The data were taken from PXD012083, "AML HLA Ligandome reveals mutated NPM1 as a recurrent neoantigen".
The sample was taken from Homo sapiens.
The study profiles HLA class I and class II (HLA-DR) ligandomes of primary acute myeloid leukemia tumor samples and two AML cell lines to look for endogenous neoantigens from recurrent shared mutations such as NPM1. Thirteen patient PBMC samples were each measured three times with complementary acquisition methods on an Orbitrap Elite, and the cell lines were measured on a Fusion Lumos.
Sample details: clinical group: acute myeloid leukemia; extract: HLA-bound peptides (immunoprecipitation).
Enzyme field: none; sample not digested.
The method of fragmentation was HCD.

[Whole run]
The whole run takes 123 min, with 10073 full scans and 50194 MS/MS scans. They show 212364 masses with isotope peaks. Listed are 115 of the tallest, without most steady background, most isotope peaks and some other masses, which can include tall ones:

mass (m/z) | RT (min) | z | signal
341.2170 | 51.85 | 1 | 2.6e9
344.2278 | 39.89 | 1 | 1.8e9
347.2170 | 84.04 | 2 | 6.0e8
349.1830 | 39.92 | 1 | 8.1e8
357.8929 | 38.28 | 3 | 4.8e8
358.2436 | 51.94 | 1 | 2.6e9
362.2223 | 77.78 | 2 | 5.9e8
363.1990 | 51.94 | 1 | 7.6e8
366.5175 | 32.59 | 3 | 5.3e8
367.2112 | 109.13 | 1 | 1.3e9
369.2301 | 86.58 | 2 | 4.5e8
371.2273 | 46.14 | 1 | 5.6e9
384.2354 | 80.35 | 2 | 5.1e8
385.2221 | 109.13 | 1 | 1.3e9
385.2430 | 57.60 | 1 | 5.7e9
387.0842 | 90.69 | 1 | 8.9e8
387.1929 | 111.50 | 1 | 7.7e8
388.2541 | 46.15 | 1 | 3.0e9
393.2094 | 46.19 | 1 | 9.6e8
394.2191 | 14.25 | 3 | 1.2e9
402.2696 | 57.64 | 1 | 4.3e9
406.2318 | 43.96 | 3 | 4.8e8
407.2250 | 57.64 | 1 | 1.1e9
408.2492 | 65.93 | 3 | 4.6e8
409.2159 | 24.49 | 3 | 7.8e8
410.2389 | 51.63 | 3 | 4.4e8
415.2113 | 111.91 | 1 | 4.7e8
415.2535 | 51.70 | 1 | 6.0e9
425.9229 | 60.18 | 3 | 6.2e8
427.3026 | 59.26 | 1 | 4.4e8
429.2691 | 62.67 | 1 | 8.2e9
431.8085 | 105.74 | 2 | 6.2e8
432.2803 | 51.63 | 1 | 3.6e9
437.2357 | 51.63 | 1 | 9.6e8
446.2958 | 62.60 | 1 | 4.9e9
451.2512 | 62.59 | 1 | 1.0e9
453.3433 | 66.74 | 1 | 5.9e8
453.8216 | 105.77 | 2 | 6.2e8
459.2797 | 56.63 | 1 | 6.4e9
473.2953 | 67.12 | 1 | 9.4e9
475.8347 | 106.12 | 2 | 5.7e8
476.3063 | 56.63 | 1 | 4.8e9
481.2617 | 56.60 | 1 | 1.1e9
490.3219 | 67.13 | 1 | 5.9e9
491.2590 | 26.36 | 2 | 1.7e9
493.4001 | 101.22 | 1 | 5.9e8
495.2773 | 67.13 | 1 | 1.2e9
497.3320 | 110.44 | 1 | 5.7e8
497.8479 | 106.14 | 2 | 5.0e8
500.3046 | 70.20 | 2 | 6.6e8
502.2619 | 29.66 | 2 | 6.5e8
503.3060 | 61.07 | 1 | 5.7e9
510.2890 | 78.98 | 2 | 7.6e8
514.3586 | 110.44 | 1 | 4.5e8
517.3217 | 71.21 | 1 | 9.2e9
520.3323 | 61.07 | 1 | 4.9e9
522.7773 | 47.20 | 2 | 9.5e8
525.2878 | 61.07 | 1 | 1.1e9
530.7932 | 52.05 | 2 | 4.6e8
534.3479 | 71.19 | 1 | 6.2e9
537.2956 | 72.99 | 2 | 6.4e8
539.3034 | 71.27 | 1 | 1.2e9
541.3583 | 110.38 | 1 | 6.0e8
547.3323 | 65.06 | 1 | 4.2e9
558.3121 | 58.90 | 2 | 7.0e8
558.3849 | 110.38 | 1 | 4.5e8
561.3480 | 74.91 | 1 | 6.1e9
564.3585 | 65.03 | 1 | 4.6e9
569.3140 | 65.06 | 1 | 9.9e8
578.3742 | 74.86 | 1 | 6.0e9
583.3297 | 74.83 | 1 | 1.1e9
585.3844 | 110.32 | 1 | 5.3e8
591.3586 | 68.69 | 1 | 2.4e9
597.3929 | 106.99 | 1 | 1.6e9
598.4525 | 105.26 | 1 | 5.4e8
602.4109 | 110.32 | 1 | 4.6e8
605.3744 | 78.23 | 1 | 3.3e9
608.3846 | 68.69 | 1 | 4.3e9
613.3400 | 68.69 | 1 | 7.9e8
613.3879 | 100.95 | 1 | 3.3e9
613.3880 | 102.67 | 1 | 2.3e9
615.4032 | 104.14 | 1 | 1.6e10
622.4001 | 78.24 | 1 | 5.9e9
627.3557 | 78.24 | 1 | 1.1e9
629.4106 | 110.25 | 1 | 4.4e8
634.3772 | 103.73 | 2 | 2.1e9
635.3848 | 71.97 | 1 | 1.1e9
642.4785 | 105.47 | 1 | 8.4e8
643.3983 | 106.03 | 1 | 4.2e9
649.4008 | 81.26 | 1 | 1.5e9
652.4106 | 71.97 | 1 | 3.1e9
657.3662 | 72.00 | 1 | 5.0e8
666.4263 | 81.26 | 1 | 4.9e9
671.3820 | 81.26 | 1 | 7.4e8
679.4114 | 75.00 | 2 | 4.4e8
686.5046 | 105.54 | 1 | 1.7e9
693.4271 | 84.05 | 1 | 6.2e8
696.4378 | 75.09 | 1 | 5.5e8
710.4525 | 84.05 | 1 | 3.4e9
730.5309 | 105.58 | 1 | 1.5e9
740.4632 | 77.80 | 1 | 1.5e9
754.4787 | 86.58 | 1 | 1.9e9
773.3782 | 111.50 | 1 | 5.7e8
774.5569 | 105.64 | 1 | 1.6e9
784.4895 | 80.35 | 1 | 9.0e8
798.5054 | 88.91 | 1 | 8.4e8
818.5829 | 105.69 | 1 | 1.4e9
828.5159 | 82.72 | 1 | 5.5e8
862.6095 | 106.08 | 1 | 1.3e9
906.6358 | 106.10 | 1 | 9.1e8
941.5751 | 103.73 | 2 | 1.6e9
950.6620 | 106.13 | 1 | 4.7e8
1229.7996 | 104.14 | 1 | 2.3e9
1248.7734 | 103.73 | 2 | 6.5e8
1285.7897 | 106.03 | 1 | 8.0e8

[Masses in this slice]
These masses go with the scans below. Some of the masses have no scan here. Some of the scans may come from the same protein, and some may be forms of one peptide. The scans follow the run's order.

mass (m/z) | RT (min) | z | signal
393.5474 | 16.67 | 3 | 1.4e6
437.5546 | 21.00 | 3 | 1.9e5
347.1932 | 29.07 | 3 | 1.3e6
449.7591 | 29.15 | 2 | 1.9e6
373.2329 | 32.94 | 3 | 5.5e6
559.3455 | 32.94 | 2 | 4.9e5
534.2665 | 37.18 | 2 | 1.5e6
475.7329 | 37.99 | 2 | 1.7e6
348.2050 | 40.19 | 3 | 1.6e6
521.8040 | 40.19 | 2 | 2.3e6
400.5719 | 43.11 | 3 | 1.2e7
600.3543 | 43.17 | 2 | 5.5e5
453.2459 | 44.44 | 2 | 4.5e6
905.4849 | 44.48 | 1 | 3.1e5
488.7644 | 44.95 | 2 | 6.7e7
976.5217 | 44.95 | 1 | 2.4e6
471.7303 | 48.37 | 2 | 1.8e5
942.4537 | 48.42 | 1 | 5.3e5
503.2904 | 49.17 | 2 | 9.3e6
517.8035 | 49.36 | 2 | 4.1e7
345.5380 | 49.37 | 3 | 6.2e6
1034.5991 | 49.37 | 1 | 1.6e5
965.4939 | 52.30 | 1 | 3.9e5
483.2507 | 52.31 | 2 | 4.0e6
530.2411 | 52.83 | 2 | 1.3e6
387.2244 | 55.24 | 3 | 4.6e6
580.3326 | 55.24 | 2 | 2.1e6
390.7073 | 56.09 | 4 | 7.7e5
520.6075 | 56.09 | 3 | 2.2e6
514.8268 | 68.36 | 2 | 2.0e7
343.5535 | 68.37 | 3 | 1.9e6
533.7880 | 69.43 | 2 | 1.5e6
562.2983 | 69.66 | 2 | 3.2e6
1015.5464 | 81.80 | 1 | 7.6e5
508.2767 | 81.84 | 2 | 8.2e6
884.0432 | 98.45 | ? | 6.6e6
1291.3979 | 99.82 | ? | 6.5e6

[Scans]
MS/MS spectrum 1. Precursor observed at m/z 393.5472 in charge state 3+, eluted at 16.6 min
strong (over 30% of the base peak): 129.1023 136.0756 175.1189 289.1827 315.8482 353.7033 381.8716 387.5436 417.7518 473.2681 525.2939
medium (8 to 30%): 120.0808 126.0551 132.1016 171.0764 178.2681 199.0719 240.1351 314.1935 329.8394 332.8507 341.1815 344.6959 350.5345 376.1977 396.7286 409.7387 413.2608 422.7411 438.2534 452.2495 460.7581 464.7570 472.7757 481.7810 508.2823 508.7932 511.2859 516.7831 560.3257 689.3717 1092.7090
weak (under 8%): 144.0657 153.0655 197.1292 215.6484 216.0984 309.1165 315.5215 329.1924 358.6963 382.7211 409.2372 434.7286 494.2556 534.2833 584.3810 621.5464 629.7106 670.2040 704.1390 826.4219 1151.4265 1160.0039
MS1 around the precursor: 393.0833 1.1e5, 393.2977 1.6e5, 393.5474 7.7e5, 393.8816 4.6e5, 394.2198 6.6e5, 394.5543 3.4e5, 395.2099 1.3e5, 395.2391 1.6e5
Top candidate: ESQKEFVRR
Match confidence: 99%
From: Nuclear prelamin A recognition factor (NARF, Q9UHQ1)
Interpreted peaks: [(120.0808, "immonium F"), (175.1189, "y1"), (199.0719, "b2-H2O"), (215.6484, "y3²⁺"), (216.0984, "int(SQ)"), (289.1827, "y4²⁺"), (314.1935, "y2-NH3"), (344.6959, "y5-H2O²⁺"), (350.5345, "y8³⁺"), (353.7033, "y5²⁺"), (387.5436, "p-H2O³⁺"), (409.2372, "y6-NH3²⁺"), (413.2608, "y3-NH3"), (417.7518, "y6²⁺"), (472.7757, "y7-H2O²⁺"), (473.2681, "y7-NH3²⁺"), (481.7810, "y7²⁺"), (516.7831, "y8-NH3²⁺"), (525.2939, "y8²⁺"), (560.3257, "y4-NH3"), (689.3717, "y5-NH3")]

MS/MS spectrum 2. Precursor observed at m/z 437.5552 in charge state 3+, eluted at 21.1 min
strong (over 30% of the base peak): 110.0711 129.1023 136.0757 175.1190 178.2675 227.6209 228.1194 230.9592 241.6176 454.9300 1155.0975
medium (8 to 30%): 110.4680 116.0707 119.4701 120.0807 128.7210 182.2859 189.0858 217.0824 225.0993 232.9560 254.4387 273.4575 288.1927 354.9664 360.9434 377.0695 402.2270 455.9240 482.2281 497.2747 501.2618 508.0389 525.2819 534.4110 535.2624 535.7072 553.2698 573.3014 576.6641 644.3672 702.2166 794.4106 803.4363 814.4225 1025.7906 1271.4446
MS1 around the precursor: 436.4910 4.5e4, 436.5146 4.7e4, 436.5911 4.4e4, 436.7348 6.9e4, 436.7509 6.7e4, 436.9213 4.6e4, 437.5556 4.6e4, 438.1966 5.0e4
Top candidate: unidentified

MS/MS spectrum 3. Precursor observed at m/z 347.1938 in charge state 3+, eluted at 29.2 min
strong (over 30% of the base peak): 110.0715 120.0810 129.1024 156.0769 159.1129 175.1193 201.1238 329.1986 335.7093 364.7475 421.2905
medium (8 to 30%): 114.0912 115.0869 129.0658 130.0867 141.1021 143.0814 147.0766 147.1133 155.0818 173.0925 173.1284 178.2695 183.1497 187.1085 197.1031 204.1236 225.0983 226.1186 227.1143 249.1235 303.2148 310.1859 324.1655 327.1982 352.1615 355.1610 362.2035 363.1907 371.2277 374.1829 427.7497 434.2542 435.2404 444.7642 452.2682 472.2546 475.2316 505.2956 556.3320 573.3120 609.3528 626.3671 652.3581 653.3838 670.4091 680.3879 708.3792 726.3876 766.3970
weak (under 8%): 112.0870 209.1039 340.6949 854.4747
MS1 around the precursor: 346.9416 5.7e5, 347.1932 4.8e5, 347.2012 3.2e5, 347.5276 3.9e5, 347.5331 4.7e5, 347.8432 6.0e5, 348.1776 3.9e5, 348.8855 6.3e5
Top candidate: KVSHITFAH
Match confidence: 99%
From: Disintegrin and metalloproteinase domain-containing protein 10 (ADAM10, O14672)
Interpreted peaks: [(110.0715, "immonium H"), (120.0810, "immonium F"), (156.0769, "y1"), (209.1039, "y2-H2O"), (227.1143, "y2"), (324.1655, "int(VSH)"), (363.1907, "y6²⁺"), (374.1829, "y3"), (434.2542, "b4-H2O"), (435.2404, "b4-NH3"), (475.2316, "y4")]

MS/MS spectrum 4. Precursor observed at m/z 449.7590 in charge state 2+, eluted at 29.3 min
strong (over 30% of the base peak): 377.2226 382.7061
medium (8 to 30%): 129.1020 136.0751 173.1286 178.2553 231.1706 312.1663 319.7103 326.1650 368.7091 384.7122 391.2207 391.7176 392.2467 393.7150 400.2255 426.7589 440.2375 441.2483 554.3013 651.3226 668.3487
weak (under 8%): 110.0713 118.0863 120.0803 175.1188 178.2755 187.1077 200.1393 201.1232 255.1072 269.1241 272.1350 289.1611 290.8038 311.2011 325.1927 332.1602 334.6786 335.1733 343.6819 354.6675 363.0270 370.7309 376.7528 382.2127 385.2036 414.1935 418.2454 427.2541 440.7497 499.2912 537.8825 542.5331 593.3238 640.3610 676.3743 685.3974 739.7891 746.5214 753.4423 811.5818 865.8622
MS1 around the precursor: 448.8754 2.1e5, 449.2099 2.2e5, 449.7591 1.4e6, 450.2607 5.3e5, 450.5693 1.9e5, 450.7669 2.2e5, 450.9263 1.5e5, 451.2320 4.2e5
Top candidate: DRKPGNLV
Match confidence: 99%
From: Low-density lipoprotein receptor class A domain-containing protein 4 (LDLRAD4, O15165)
Interpreted peaks: [(118.0863, "y1"), (231.1706, "y2"), (255.1072, "b2-NH3"), (269.1241, "int(PGN)"), (272.1350, "b2"), (326.1650, "b6-NH3²⁺"), (334.6786, "b6²⁺"), (382.7061, "b7-NH3²⁺"), (385.2036, "y4-NH3"), (391.2207, "b7²⁺"), (392.2467, "y7²⁺"), (400.2255, "b3"), (440.7497, "p-H2O²⁺"), (441.2483, "p-NH3²⁺"), (499.2912, "y5"), (554.3013, "b5"), (651.3226, "b6-NH3"), (668.3487, "b6")]

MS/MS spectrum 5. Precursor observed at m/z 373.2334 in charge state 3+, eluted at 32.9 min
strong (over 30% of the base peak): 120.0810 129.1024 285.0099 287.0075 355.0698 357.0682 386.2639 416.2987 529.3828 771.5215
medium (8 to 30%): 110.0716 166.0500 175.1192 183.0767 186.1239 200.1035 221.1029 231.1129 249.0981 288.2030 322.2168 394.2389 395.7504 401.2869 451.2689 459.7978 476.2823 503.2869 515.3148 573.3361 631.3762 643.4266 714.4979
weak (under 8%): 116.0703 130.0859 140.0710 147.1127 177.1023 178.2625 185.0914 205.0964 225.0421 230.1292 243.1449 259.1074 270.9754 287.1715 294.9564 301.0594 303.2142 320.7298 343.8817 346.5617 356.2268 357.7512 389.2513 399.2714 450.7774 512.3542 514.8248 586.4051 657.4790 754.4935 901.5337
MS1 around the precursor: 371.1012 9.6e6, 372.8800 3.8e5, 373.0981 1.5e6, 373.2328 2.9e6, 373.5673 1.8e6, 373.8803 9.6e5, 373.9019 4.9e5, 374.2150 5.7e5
Top candidate: AQFGGKILRK
Match confidence: 99%
From: PHD and RING finger domain-containing protein 1 (PHRF1, Q9P1Y6)
Interpreted peaks: [(120.0810, "immonium F"), (129.1024, "y1-H2O"), (130.0859, "y1-NH3"), (147.1127, "y1"), (183.0767, "b2-NH3"), (200.1035, "b2"), (243.1449, "int(GGK)"), (303.2142, "y2"), (320.7298, "y5-NH3²⁺"), (356.2268, "int(GGKI)"), (357.7512, "y6²⁺"), (386.2639, "y7²⁺"), (399.2714, "y3-NH3"), (416.2987, "y3"), (459.7978, "y8²⁺"), (512.3542, "y4-NH3"), (515.3148, "y9-NH3²⁺"), (529.3828, "y4"), (657.4790, "y5"), (714.4979, "y6"), (754.4935, "y7-NH3"), (771.5215, "y7")]

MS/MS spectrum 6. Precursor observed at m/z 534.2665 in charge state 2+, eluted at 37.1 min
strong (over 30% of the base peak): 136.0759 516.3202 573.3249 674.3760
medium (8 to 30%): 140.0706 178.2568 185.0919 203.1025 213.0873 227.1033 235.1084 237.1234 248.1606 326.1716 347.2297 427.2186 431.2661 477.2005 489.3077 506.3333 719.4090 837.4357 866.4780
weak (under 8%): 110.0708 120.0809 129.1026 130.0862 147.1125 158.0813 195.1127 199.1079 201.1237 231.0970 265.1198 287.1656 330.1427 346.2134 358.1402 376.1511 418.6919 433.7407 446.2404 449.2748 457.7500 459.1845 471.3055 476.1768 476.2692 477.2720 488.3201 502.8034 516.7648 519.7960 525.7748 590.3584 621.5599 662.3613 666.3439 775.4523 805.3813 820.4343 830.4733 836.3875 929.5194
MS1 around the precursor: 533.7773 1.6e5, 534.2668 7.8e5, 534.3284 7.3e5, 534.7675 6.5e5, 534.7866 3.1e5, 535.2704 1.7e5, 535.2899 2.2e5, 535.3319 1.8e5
Top candidate: ETYTPEVTK
Match confidence: 99%
From: Exportin-7 (XPO7, Q9UIA9)
Interpreted peaks: [(129.1026, "y1-H2O"), (130.0862, "y1-NH3"), (136.0759, "immonium Y"), (147.1125, "y1"), (199.1079, "int(TP)"), (201.1237, "int(VT)"), (203.1025, "a2"), (213.0873, "b2-H2O"), (227.1033, "int(PE)"), (231.0970, "b2"), (237.1234, "int(TY-CO)"), (248.1606, "y2"), (265.1198, "int(TY)"), (287.1656, "y5²⁺"), (326.1716, "int(PEV)"), (347.2297, "y3"), (376.1511, "b3-H2O"), (427.2186, "int(TPEV)"), (476.2692, "y4"), (477.2005, "b4-H2O"), (573.3249, "y5"), (674.3760, "y6"), (837.4357, "y7")]

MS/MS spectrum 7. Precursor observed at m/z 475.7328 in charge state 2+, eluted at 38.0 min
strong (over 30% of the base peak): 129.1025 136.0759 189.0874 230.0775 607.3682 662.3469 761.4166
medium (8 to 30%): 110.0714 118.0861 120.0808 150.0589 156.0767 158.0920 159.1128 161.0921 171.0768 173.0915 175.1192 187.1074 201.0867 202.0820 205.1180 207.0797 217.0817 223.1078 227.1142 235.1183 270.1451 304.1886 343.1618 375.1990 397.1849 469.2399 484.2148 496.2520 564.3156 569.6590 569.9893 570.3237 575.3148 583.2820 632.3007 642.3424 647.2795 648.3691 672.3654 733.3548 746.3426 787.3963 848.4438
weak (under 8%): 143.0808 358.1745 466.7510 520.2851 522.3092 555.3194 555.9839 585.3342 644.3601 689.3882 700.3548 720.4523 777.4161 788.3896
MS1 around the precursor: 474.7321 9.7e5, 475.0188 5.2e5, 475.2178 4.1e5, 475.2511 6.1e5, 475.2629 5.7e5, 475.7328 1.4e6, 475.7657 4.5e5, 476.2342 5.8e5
Top candidate: YSTSHAVSV
Match confidence: 98%
From: Zinc finger protein 121 (ZNF121, P58317)
Interpreted peaks: [(110.0714, "immonium H"), (118.0861, "y1"), (136.0759, "immonium Y"), (187.1074, "y2-H2O"), (205.1180, "y2"), (223.1078, "a2"), (304.1886, "y3"), (397.1849, "int(TSHA)"), (647.2795, "b6"), (700.3548, "y7"), (746.3426, "b7"), (787.3963, "y8")]

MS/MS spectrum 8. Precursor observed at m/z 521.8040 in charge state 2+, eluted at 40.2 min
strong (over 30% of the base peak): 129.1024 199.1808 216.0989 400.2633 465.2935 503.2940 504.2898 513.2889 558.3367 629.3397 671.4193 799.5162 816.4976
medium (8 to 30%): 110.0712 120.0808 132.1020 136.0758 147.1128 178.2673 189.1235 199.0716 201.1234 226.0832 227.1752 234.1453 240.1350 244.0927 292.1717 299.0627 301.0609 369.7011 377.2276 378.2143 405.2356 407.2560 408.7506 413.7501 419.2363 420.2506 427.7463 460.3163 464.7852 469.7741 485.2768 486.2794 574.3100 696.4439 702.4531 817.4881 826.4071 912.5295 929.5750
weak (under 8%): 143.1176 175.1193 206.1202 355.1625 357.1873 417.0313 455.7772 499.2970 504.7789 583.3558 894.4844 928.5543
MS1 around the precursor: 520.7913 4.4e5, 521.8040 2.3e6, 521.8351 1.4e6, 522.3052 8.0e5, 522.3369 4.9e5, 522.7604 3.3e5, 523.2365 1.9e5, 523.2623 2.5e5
Top candidate: NEKIRNVGL
Match confidence: 99%
From: Vacuolar fusion protein CCZ1 homolog (CCZ1, P86791)
Interpreted peaks: [(132.1020, "y1"), (189.1235, "y2"), (216.0989, "a2"), (226.0832, "b2-H2O"), (244.0927, "b2"), (355.1625, "b3-NH3"), (369.7011, "b6-NH3²⁺"), (378.2143, "b6²⁺"), (400.2633, "y7²⁺"), (419.2363, "b7-NH3²⁺"), (427.7463, "b7²⁺"), (455.7772, "y8-H2O²⁺"), (464.7852, "y8²⁺"), (485.2768, "b4"), (513.2889, "p-NH3²⁺"), (558.3367, "y5"), (671.4193, "y6"), (799.5162, "y7"), (894.4844, "b8-NH3"), (928.5543, "y8")]

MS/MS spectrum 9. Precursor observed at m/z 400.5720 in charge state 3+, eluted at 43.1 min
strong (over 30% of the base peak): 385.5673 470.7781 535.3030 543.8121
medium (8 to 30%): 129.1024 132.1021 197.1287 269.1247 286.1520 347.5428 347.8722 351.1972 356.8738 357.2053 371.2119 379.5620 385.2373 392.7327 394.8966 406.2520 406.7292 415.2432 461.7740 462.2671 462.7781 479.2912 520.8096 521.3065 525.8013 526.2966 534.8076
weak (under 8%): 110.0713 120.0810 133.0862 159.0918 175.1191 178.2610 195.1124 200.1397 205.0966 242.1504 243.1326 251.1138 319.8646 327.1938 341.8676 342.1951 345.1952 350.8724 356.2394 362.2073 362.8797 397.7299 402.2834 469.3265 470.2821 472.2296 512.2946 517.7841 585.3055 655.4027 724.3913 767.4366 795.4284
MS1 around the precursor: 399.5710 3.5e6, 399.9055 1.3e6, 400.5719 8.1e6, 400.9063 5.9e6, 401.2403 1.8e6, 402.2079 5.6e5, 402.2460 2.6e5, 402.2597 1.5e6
Top candidate: ERWLRAKQL
Match confidence: 99%
From: Mini-chromosome maintenance complex-binding protein (MCMBP, Q9BTE3)
Interpreted peaks: [(132.1021, "y1"), (159.0918, "immonium W"), (242.1504, "y2-H2O"), (243.1326, "y2-NH3"), (269.1247, "b2-NH3"), (286.1520, "b2"), (356.2394, "int(RAK)"), (362.2073, "b5-H2O²⁺"), (371.2119, "b5²⁺"), (394.8966, "p-NH3³⁺"), (397.7299, "b6-H2O²⁺"), (406.7292, "b6²⁺"), (461.7740, "b7-H2O²⁺"), (462.2671, "b7-NH3²⁺"), (469.3265, "int(LRAK)"), (470.7781, "b7²⁺"), (472.2296, "b3"), (525.8013, "b8-H2O²⁺"), (526.2966, "b8-NH3²⁺"), (534.8076, "b8²⁺"), (724.3913, "b5-NH3"), (795.4284, "b6-NH3")]

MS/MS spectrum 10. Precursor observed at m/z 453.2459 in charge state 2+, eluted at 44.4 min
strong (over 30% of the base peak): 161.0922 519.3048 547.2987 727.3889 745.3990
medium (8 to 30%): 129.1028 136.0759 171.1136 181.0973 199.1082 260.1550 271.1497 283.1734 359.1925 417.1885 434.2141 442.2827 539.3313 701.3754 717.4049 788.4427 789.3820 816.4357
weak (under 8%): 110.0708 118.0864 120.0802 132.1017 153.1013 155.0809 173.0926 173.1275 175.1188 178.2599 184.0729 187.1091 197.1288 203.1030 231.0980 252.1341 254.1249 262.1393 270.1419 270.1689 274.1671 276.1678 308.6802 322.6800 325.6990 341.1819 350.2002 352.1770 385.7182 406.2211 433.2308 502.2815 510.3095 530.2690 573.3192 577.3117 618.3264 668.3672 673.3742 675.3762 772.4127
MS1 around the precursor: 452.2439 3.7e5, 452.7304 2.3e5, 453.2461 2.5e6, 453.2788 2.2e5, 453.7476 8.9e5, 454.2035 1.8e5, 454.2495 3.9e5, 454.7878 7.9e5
Top candidate: NRYIPTAA
Match confidence: 99%
From: Protein transport protein Sec61 subunit alpha isoform 1 (SEC61A1, P61619) (or a close relative)
Interpreted peaks: [(136.0759, "immonium Y"), (155.0809, "int(TA-H2O)"), (161.0922, "y2"), (171.1136, "int(PT-CO)"), (173.0926, "int(TA)"), (181.0973, "int(PT-H2O)"), (199.1082, "int(PT)"), (254.1249, "b2-NH3"), (262.1393, "y3"), (271.1497, "b2"), (322.6800, "b5²⁺"), (341.1819, "y4-H2O"), (359.1925, "y4"), (406.2211, "a3"), (417.1885, "b3-NH3"), (434.2141, "b3"), (519.3048, "a4"), (530.2690, "b4-NH3"), (547.2987, "b4"), (717.4049, "a6"), (727.3889, "b6-H2O"), (745.3990, "b6"), (788.4427, "a7"), (816.4357, "b7")]

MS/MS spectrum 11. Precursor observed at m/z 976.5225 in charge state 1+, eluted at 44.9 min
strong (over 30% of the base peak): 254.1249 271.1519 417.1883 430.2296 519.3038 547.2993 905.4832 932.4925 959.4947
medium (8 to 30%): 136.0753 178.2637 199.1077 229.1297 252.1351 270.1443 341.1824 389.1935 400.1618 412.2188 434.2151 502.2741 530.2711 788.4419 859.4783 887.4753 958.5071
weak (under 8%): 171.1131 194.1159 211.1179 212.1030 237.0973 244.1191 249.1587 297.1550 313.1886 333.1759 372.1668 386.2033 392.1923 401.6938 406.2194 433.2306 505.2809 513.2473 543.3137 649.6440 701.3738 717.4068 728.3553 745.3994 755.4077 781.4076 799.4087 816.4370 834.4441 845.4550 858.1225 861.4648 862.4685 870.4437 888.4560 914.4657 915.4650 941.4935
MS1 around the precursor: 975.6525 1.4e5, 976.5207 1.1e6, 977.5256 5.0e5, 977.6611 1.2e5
Against scan 10, this peptide measures about 71.04 Da heavier. Shared peaks include that scan's b2, b3, b4, b6 and b7. Moved by the same mass: scan 10's y3 to 333.1759 (y4 here), y4 to 430.2296 (y5 here).
Top candidate: NRYIPTAAA
Match confidence: 99%
From: Protein transport protein Sec61 subunit alpha isoform 1 (SEC61A1, P61619) (or a close relative)
Interpreted peaks: [(136.0753, "immonium Y"), (171.1131, "int(PT-CO)"), (199.1077, "int(PT)"), (252.1351, "int(PTA-H2O)"), (270.1443, "int(PTA)"), (271.1519, "b2"), (333.1759, "y4"), (341.1824, "int(PTAA)"), (406.2194, "a3"), (412.2188, "y5-H2O"), (430.2296, "y5"), (434.2151, "b3"), (519.3038, "a4"), (530.2711, "b4-NH3"), (543.3137, "y6"), (547.2993, "b4"), (717.4068, "a6"), (745.3994, "b6"), (788.4419, "a7"), (799.4087, "b7-NH3"), (816.4370, "b7"), (845.4550, "y8-NH3"), (859.4783, "a8"), (870.4437, "b8-NH3"), (887.4753, "b8"), (958.5071, "p-H2O"), (959.4947, "p-NH3")]

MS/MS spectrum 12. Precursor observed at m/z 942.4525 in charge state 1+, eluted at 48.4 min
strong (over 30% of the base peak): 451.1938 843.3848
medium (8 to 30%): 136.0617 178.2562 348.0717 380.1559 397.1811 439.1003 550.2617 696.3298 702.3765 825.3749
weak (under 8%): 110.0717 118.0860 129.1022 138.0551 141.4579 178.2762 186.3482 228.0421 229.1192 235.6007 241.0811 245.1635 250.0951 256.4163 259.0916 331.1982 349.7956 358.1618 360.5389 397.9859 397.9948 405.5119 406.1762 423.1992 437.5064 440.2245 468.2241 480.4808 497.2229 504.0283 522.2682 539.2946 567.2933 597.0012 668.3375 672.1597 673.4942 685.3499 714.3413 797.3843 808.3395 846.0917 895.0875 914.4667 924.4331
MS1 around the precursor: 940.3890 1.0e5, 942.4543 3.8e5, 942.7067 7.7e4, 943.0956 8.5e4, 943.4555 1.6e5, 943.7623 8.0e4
Top candidate: (pyro)-QERAVEEV
Match confidence: 99%
From: PHD and RING finger domain-containing protein 1 (PHRF1, Q9P1Y6) (or a close relative)
Interpreted peaks: [(118.0860, "y1"), (229.1192, "y2-H2O"), (241.0811, "b2"), (358.1618, "y3-H2O"), (397.1811, "b3"), (440.2245, "a4"), (451.1938, "b4-NH3"), (468.2241, "b4"), (539.2946, "a5"), (550.2617, "b5-NH3"), (567.2933, "b5"), (668.3375, "a6"), (685.3499, "y6-NH3"), (696.3298, "b6"), (702.3765, "y6"), (808.3395, "b7-NH3"), (825.3749, "b7"), (924.4331, "p-H2O")]

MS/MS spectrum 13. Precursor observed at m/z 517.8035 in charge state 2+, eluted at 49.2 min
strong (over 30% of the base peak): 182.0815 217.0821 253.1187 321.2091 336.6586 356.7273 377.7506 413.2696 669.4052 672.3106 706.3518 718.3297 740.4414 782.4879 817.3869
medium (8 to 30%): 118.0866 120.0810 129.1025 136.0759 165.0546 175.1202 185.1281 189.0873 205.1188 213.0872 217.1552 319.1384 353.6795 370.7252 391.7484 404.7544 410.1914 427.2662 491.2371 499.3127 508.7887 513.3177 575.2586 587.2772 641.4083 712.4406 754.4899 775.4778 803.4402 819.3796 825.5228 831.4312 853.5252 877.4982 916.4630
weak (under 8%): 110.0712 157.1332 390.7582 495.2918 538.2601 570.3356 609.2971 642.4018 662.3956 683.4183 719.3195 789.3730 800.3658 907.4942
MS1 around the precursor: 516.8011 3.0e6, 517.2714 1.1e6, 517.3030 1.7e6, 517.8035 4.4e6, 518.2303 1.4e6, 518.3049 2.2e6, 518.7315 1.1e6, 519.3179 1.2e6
Top candidate: RLKDGVLAY
Match confidence: 99%
From: Protein RRP5 homolog (PDCD11, Q14690)
Interpreted peaks: [(136.0759, "immonium Y"), (182.0815, "y1"), (253.1187, "y2"), (391.7484, "b7²⁺"), (427.2662, "b8²⁺"), (513.3177, "b4"), (570.3356, "b5"), (641.4083, "a6"), (669.4052, "b6"), (754.4899, "a7"), (782.4879, "b7"), (853.5252, "b8")]

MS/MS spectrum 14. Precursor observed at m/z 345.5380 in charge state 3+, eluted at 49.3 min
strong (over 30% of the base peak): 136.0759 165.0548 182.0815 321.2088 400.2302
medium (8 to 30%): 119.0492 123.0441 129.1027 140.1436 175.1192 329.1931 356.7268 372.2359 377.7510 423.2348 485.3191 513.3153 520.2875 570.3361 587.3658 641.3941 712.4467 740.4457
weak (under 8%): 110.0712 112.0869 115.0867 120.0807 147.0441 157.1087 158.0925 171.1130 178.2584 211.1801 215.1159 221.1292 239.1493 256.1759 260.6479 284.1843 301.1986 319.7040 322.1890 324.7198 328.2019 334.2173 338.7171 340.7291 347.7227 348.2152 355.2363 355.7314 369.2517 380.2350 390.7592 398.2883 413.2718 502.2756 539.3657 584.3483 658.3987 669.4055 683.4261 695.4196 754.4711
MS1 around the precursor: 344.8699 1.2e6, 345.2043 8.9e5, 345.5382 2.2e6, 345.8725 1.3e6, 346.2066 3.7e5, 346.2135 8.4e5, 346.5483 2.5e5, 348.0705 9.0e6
Same neutral mass as scan 13, in a different charge state and at about the same time. Shared peaks include that scan's b4, b5, b6 and y1.
Top candidate: RLKDGVLAY
Match confidence: 98%
From: Protein RRP5 homolog (PDCD11, Q14690)
Interpreted peaks: [(112.0869, "immonium R-NH3"), (136.0759, "immonium Y"), (182.0815, "y1"), (398.2883, "b3"), (485.3191, "a4"), (513.3153, "b4"), (570.3361, "b5"), (669.4055, "b6")]

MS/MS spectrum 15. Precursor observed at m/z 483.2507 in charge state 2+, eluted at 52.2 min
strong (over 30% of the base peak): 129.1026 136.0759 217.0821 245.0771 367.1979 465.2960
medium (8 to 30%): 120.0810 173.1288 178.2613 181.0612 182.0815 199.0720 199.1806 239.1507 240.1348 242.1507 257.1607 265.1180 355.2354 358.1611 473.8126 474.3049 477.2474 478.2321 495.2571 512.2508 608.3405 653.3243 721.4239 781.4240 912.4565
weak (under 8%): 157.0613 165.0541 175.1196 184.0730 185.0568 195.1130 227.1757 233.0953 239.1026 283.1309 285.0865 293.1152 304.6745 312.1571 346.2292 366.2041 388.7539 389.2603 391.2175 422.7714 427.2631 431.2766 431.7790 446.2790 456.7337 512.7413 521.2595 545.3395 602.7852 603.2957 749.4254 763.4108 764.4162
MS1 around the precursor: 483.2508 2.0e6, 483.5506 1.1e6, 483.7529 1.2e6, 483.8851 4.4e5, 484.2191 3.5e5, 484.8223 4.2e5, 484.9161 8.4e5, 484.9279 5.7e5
Top candidate: DELLQKGY
Match confidence: 99%
From: Protein transport protein Sec61 subunit alpha isoform 1 (SEC61A1, P61619) (or a close relative)
Interpreted peaks: [(136.0759, "immonium Y"), (182.0815, "y1"), (199.1806, "int(LL-CO)"), (217.0821, "a2"), (227.1757, "int(LL)"), (239.1026, "y2"), (242.1507, "int(LQ)"), (245.0771, "b2"), (257.1607, "int(QK)"), (304.6745, "y5²⁺"), (355.2354, "int(LLQ)"), (358.1611, "b3"), (367.1979, "y3"), (477.2474, "y4-H2O"), (478.2321, "y4-NH3"), (495.2571, "y4"), (608.3405, "y5"), (721.4239, "y6")]

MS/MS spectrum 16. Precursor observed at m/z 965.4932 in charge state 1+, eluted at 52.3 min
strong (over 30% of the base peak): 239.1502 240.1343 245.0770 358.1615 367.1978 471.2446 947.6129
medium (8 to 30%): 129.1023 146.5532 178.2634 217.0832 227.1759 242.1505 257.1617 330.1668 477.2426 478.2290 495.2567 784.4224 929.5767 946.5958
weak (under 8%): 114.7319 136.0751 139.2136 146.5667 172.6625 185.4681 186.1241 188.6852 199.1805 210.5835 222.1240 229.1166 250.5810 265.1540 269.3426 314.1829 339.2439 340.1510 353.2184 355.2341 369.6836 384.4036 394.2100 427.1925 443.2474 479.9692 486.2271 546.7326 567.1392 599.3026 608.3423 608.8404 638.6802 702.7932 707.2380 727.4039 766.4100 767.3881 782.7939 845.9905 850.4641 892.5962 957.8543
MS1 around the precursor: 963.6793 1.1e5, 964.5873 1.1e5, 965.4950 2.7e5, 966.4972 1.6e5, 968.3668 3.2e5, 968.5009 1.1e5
The same neutral mass as scan 15, in a different charge state and at about the same time. The peaks in common include that scan's b2, b3, y3, y4 and y5.
Top candidate: DELLQKGY
Match confidence: 99%
From: Protein transport protein Sec61 subunit alpha isoform 1 (SEC61A1, P61619) (or a close relative)
Interpreted peaks: [(136.0751, "immonium Y"), (186.1241, "int(KG)"), (199.1805, "int(LL-CO)"), (217.0832, "a2"), (227.1759, "int(LL)"), (242.1505, "int(LQ)"), (245.0770, "b2"), (257.1617, "int(QK)"), (314.1829, "int(QKG)"), (330.1668, "a3"), (355.2341, "int(LLQ)"), (358.1615, "b3"), (367.1978, "y3"), (443.2474, "a4"), (471.2446, "b4"), (477.2426, "y4-H2O"), (478.2290, "y4-NH3"), (495.2567, "y4"), (599.3026, "b5"), (608.3423, "y5"), (727.4039, "b6"), (766.4100, "b7-H2O"), (767.3881, "b7-NH3"), (784.4224, "b7"), (850.4641, "y7")]

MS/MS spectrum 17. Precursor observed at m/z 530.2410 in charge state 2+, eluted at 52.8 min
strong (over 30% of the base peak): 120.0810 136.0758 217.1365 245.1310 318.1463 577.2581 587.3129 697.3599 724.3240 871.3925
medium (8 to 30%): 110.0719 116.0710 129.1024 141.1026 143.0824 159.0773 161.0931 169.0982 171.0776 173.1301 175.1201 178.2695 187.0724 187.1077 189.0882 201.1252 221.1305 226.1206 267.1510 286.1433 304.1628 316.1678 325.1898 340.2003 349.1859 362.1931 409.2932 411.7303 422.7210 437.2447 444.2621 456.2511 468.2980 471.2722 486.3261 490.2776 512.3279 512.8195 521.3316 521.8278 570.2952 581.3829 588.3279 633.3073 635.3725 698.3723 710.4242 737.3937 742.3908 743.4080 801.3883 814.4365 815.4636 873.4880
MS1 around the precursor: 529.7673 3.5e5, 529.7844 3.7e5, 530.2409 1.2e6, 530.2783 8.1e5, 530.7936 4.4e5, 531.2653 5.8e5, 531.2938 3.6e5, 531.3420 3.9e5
Top candidate: STFFGSEER
Match confidence: 99%
From: PHD and RING finger domain-containing protein 1 (PHRF1, Q9P1Y6)
Interpreted peaks: [(120.0810, "immonium F"), (161.0931, "a2"), (171.0776, "b2-H2O"), (175.1201, "y1"), (189.0882, "b2"), (304.1628, "y2"), (318.1463, "b3-H2O"), (577.2581, "y5"), (724.3240, "y6"), (871.3925, "y7")]

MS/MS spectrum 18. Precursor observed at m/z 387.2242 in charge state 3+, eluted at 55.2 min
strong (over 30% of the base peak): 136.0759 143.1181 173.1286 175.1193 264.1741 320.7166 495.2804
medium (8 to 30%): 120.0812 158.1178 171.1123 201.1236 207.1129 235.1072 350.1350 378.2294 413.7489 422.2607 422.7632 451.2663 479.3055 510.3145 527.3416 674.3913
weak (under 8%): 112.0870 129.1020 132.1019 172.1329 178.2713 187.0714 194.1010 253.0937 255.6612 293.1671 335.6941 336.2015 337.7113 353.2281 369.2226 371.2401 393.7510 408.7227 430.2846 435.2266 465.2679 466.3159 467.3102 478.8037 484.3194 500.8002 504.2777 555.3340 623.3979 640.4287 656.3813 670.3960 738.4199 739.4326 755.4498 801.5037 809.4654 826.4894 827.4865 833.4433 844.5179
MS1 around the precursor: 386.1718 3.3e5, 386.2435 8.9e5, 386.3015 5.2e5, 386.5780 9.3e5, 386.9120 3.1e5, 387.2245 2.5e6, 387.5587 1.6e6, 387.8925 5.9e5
Top candidate: GIYADIPVRR
Match confidence: 99%
From: Nuclear prelamin A recognition factor (NARF, Q9UHQ1)
Interpreted peaks: [(112.0870, "immonium R-NH3"), (136.0759, "immonium Y"), (143.1181, "a2"), (171.1123, "b2"), (175.1193, "y1"), (187.0714, "int(AD)"), (207.1129, "int(YA-CO)"), (235.1072, "int(YA)"), (255.6612, "y4-NH3²⁺"), (264.1741, "y4²⁺"), (320.7166, "y5²⁺"), (350.1350, "int(YAD)"), (353.2281, "int(PVR)"), (369.2226, "y6-H2O²⁺"), (378.2294, "y6²⁺"), (413.7489, "y7²⁺"), (430.2846, "y3"), (466.3159, "int(IPVR)"), (495.2804, "y8²⁺"), (510.3145, "y4-NH3"), (527.3416, "y4"), (623.3979, "y5-NH3"), (640.4287, "y5"), (738.4199, "y6-NH3"), (755.4498, "y6"), (809.4654, "y7-NH3"), (826.4894, "y7")]

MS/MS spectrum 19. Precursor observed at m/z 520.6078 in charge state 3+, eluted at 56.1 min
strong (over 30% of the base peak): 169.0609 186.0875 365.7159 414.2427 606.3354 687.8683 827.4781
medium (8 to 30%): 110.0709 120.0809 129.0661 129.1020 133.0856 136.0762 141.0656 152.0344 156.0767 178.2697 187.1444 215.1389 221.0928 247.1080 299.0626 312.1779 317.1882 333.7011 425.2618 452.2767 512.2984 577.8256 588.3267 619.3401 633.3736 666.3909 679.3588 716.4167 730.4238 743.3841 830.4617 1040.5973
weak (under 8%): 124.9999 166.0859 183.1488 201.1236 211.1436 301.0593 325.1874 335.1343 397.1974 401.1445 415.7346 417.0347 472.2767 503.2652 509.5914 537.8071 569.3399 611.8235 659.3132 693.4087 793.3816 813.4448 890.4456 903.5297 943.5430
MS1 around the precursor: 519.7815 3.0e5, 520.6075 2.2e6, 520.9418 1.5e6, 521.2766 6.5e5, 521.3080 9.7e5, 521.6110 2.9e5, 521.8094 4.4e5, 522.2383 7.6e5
Top candidate: GQYGNPLNKYIRH
Match confidence: 99%
From: Disintegrin and metalloproteinase domain-containing protein 10 (ADAM10, O14672)
Interpreted peaks: [(110.0709, "immonium H"), (136.0762, "immonium Y"), (156.0767, "y1"), (169.0609, "b2-NH3"), (183.1488, "int(PL-CO)"), (186.0875, "b2"), (211.1436, "int(PL)"), (221.0928, "int(YG)"), (312.1779, "y2"), (325.1874, "int(NPL)"), (335.1343, "int(YGN)"), (415.7346, "y6²⁺"), (425.2618, "y3"), (472.2767, "y7²⁺"), (577.8256, "y9²⁺"), (588.3267, "y4"), (606.3354, "y10²⁺"), (679.3588, "y11-NH3²⁺"), (687.8683, "y11²⁺"), (716.4167, "y5"), (743.3841, "y12-NH3²⁺"), (830.4617, "y6"), (943.5430, "y7"), (1040.5973, "y8")]

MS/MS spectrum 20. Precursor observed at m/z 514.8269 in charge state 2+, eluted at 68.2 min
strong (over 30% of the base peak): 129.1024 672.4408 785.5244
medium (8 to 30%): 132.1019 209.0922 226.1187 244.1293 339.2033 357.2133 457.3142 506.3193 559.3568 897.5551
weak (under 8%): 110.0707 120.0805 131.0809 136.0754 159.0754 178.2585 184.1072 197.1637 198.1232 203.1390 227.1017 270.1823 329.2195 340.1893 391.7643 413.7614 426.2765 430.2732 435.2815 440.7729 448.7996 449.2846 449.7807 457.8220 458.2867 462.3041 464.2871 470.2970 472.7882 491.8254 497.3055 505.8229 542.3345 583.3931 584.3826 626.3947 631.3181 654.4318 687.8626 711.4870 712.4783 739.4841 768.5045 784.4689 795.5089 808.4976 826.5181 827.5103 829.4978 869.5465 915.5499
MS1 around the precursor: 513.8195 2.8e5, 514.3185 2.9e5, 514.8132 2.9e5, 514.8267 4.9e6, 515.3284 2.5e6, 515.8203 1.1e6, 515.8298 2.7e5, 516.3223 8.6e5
Top candidate: DKLIRISAL
Match confidence: 99%
From: Protein-glutamine gamma-glutamyltransferase 5 (TGM5, O43548)
Interpreted peaks: [(131.0809, "int(SA-CO)"), (132.1019, "y1"), (159.0754, "int(SA)"), (203.1390, "y2"), (226.1187, "b2-H2O"), (227.1017, "b2-NH3"), (244.1293, "b2"), (329.2195, "a3"), (339.2033, "b3-H2O"), (340.1893, "b3-NH3"), (357.2133, "b3"), (413.7614, "b7²⁺"), (448.7996, "y8-NH3²⁺"), (449.2846, "b8²⁺"), (457.3142, "y8²⁺"), (470.2970, "b4"), (505.8229, "p-H2O²⁺"), (506.3193, "p-NH3²⁺"), (542.3345, "y5-NH3"), (559.3568, "y5"), (626.3947, "b5"), (654.4318, "y6-H2O"), (672.4408, "y6"), (711.4870, "a6"), (739.4841, "b6"), (768.5045, "y7-NH3"), (785.5244, "y7"), (808.4976, "b7-H2O"), (826.5181, "b7"), (897.5551, "b8")]

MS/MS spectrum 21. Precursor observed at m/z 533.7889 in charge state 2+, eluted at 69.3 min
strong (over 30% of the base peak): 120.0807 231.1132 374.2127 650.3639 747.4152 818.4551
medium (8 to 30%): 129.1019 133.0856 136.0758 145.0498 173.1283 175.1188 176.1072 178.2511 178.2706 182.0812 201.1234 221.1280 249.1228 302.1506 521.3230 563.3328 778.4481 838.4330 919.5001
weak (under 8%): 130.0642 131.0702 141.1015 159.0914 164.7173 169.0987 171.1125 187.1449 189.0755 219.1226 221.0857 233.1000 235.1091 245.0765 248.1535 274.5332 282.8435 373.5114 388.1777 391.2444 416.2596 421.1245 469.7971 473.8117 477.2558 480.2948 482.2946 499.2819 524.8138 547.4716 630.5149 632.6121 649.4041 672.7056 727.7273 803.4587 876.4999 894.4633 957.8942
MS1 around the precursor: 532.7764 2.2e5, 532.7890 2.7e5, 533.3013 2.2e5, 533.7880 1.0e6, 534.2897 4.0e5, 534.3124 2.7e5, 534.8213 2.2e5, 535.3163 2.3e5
Top candidate: FTAPSFIQR
Match confidence: 99%
From: Low-density lipoprotein receptor class A domain-containing protein 4 (LDLRAD4, O15165)
Interpreted peaks: [(120.0807, "immonium F"), (141.1015, "int(AP-CO)"), (169.0987, "int(AP)"), (175.1188, "y1"), (221.1280, "a2"), (231.1132, "b2-H2O"), (235.1091, "int(SF)"), (249.1228, "b2"), (302.1506, "b3-H2O"), (374.2127, "y6²⁺"), (416.2596, "y3"), (563.3328, "y4"), (650.3639, "y5"), (747.4152, "y6"), (818.4551, "y7"), (919.5001, "y8")]

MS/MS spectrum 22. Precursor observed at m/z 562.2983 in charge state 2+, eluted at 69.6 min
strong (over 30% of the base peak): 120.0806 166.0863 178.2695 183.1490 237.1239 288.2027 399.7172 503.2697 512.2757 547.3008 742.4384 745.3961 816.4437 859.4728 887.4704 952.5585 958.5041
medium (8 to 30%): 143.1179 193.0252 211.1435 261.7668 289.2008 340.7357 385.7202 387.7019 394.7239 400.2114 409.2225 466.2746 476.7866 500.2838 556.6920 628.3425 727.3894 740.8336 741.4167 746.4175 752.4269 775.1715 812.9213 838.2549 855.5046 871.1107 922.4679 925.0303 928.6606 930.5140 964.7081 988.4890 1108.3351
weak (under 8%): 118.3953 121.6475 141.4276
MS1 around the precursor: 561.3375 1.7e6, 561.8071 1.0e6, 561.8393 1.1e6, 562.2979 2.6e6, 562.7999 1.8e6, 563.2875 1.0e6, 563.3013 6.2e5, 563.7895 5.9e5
Relative to scan 11, the neutral mass is about 147.07 Da heavier. Shared peaks include scan 11's b4, b6, b7 and b8.
Top candidate: NRYIPTAAAF
Match confidence: 99%
From: Protein transport protein Sec61 subunit alpha isoform 1 (SEC61A1, P61619) (or a close relative)
Interpreted peaks: [(120.0806, "immonium F"), (166.0863, "y1"), (237.1239, "y2"), (399.7172, "b7-H2O²⁺"), (400.2114, "b7-NH3²⁺"), (547.3008, "b4"), (727.3894, "b6-H2O"), (745.3961, "b6"), (816.4437, "b7"), (859.4728, "a8"), (887.4704, "b8"), (930.5140, "a9"), (958.5041, "b9")]

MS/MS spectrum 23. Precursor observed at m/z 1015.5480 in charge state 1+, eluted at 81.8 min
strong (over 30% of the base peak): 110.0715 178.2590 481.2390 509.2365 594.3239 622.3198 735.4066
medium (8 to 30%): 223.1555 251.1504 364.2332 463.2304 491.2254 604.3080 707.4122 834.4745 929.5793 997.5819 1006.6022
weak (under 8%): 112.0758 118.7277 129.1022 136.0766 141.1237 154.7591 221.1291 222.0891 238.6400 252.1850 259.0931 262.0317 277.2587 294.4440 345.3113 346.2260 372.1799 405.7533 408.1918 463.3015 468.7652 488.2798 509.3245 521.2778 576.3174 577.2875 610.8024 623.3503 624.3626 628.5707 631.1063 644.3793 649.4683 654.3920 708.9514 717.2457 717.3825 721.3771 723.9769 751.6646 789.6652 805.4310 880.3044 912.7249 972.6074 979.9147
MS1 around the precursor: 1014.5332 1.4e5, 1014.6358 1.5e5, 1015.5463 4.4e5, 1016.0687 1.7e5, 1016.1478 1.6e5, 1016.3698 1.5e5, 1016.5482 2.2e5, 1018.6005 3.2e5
Top candidate: EELHLIVY
Match confidence: 99%
From: Vacuolar fusion protein CCZ1 homolog (CCZ1, P86791)
Interpreted peaks: [(110.0715, "immonium H"), (136.0766, "immonium Y"), (223.1555, "int(LH-CO)"), (251.1504, "int(LH)"), (259.0931, "b2"), (364.2332, "int(LHL)"), (372.1799, "b3"), (463.3015, "int(HLIV)"), (481.2390, "a4"), (491.2254, "b4-H2O"), (509.2365, "b4"), (594.3239, "a5"), (604.3080, "b5-H2O"), (622.3198, "b5"), (644.3793, "y5"), (707.4122, "a6"), (735.4066, "b6"), (834.4745, "b7")]

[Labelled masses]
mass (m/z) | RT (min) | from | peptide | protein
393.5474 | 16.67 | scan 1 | ESQKEFVRR | NARF
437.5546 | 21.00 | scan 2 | unlabelled | -
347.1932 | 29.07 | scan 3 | KVSHITFAH | ADAM10
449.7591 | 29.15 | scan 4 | DRKPGNLV | LDLRAD4
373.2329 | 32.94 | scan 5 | AQFGGKILRK | PHRF1
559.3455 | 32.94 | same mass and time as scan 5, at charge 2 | AQFGGKILRK | PHRF1
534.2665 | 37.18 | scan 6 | ETYTPEVTK | XPO7
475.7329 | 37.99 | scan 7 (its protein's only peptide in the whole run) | YSTSHAVSV | ZNF121 (rests on one peptide)
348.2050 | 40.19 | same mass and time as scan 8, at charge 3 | NEKIRNVGL | CCZ1
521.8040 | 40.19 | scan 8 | NEKIRNVGL | CCZ1
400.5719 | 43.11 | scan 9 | ERWLRAKQL | MCMBP
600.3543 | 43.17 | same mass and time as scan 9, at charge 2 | ERWLRAKQL | MCMBP
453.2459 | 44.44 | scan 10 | NRYIPTAA | SEC61A1 (or a close relative)
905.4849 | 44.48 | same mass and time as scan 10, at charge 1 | NRYIPTAA | SEC61A1 (or a close relative)
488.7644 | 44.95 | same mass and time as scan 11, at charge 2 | NRYIPTAAA | SEC61A1 (or a close relative)
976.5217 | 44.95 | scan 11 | NRYIPTAAA | SEC61A1 (or a close relative)
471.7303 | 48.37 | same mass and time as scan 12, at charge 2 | (pyro)-QERAVEEV | PHRF1 (or a close relative)
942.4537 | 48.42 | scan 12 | (pyro)-QERAVEEV | PHRF1 (or a close relative)
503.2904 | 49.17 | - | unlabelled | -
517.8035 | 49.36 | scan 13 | RLKDGVLAY | PDCD11
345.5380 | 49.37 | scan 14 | RLKDGVLAY | PDCD11
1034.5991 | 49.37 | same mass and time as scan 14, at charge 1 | RLKDGVLAY | PDCD11
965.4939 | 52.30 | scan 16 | DELLQKGY | SEC61A1 (or a close relative)
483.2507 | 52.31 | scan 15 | DELLQKGY | SEC61A1 (or a close relative)
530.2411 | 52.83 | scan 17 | STFFGSEER | PHRF1
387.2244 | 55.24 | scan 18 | GIYADIPVRR | NARF
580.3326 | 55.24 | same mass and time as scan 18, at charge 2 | GIYADIPVRR | NARF
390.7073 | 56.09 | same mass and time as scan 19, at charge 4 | GQYGNPLNKYIRH | ADAM10
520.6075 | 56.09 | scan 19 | GQYGNPLNKYIRH | ADAM10
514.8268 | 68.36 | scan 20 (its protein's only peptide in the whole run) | DKLIRISAL | TGM5 (rests on one peptide)
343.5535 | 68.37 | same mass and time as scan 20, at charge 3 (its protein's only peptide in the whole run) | DKLIRISAL | TGM5 (rests on one peptide)
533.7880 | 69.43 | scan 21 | FTAPSFIQR | LDLRAD4
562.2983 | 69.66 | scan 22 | NRYIPTAAAF | SEC61A1 (or a close relative)
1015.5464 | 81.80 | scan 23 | EELHLIVY | CCZ1
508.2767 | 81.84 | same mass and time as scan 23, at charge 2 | EELHLIVY | CCZ1
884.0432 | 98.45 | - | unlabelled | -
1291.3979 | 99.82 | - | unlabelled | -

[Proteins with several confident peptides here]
- Scans 1 and 18: 2 peptides of Nuclear prelamin A recognition factor (NARF, Q9UHQ1). These scans cover residues 146-154 and 402-411 of its 456 residues.
- Scans 3 and 19: 2 peptides of Disintegrin and metalloproteinase domain-containing protein 10 (ADAM10, O14672). These scans cover residues 19-31 and 375-383 of its 748 residues.
- Scans 4 and 21: 2 peptides of Low-density lipoprotein receptor class A domain-containing protein 4 (LDLRAD4, O15165). These scans cover residues 141-149 and 299-306 of its 306 residues.
- Scans 5, 12 and 17: 3 peptides of PHD and RING finger domain-containing protein 1 (PHRF1, Q9P1Y6). These scans cover residues 159-168, 950-958 and 1567-1574 of its 1649 residues. 1 of the peptides could also come from a close relative.
- Scans 8 and 23: 2 peptides of Vacuolar fusion protein CCZ1 homolog (CCZ1, P86791). These scans cover residues 56-64 and 310-317 of its 482 residues.
- Scans 10, 11, 15, 16 and 22: 4 peptides of Protein transport protein Sec61 subunit alpha isoform 1 (SEC61A1, P61619). These scans cover residues 166-173 and 414-423 of its 476 residues. Each could also come from a close relative.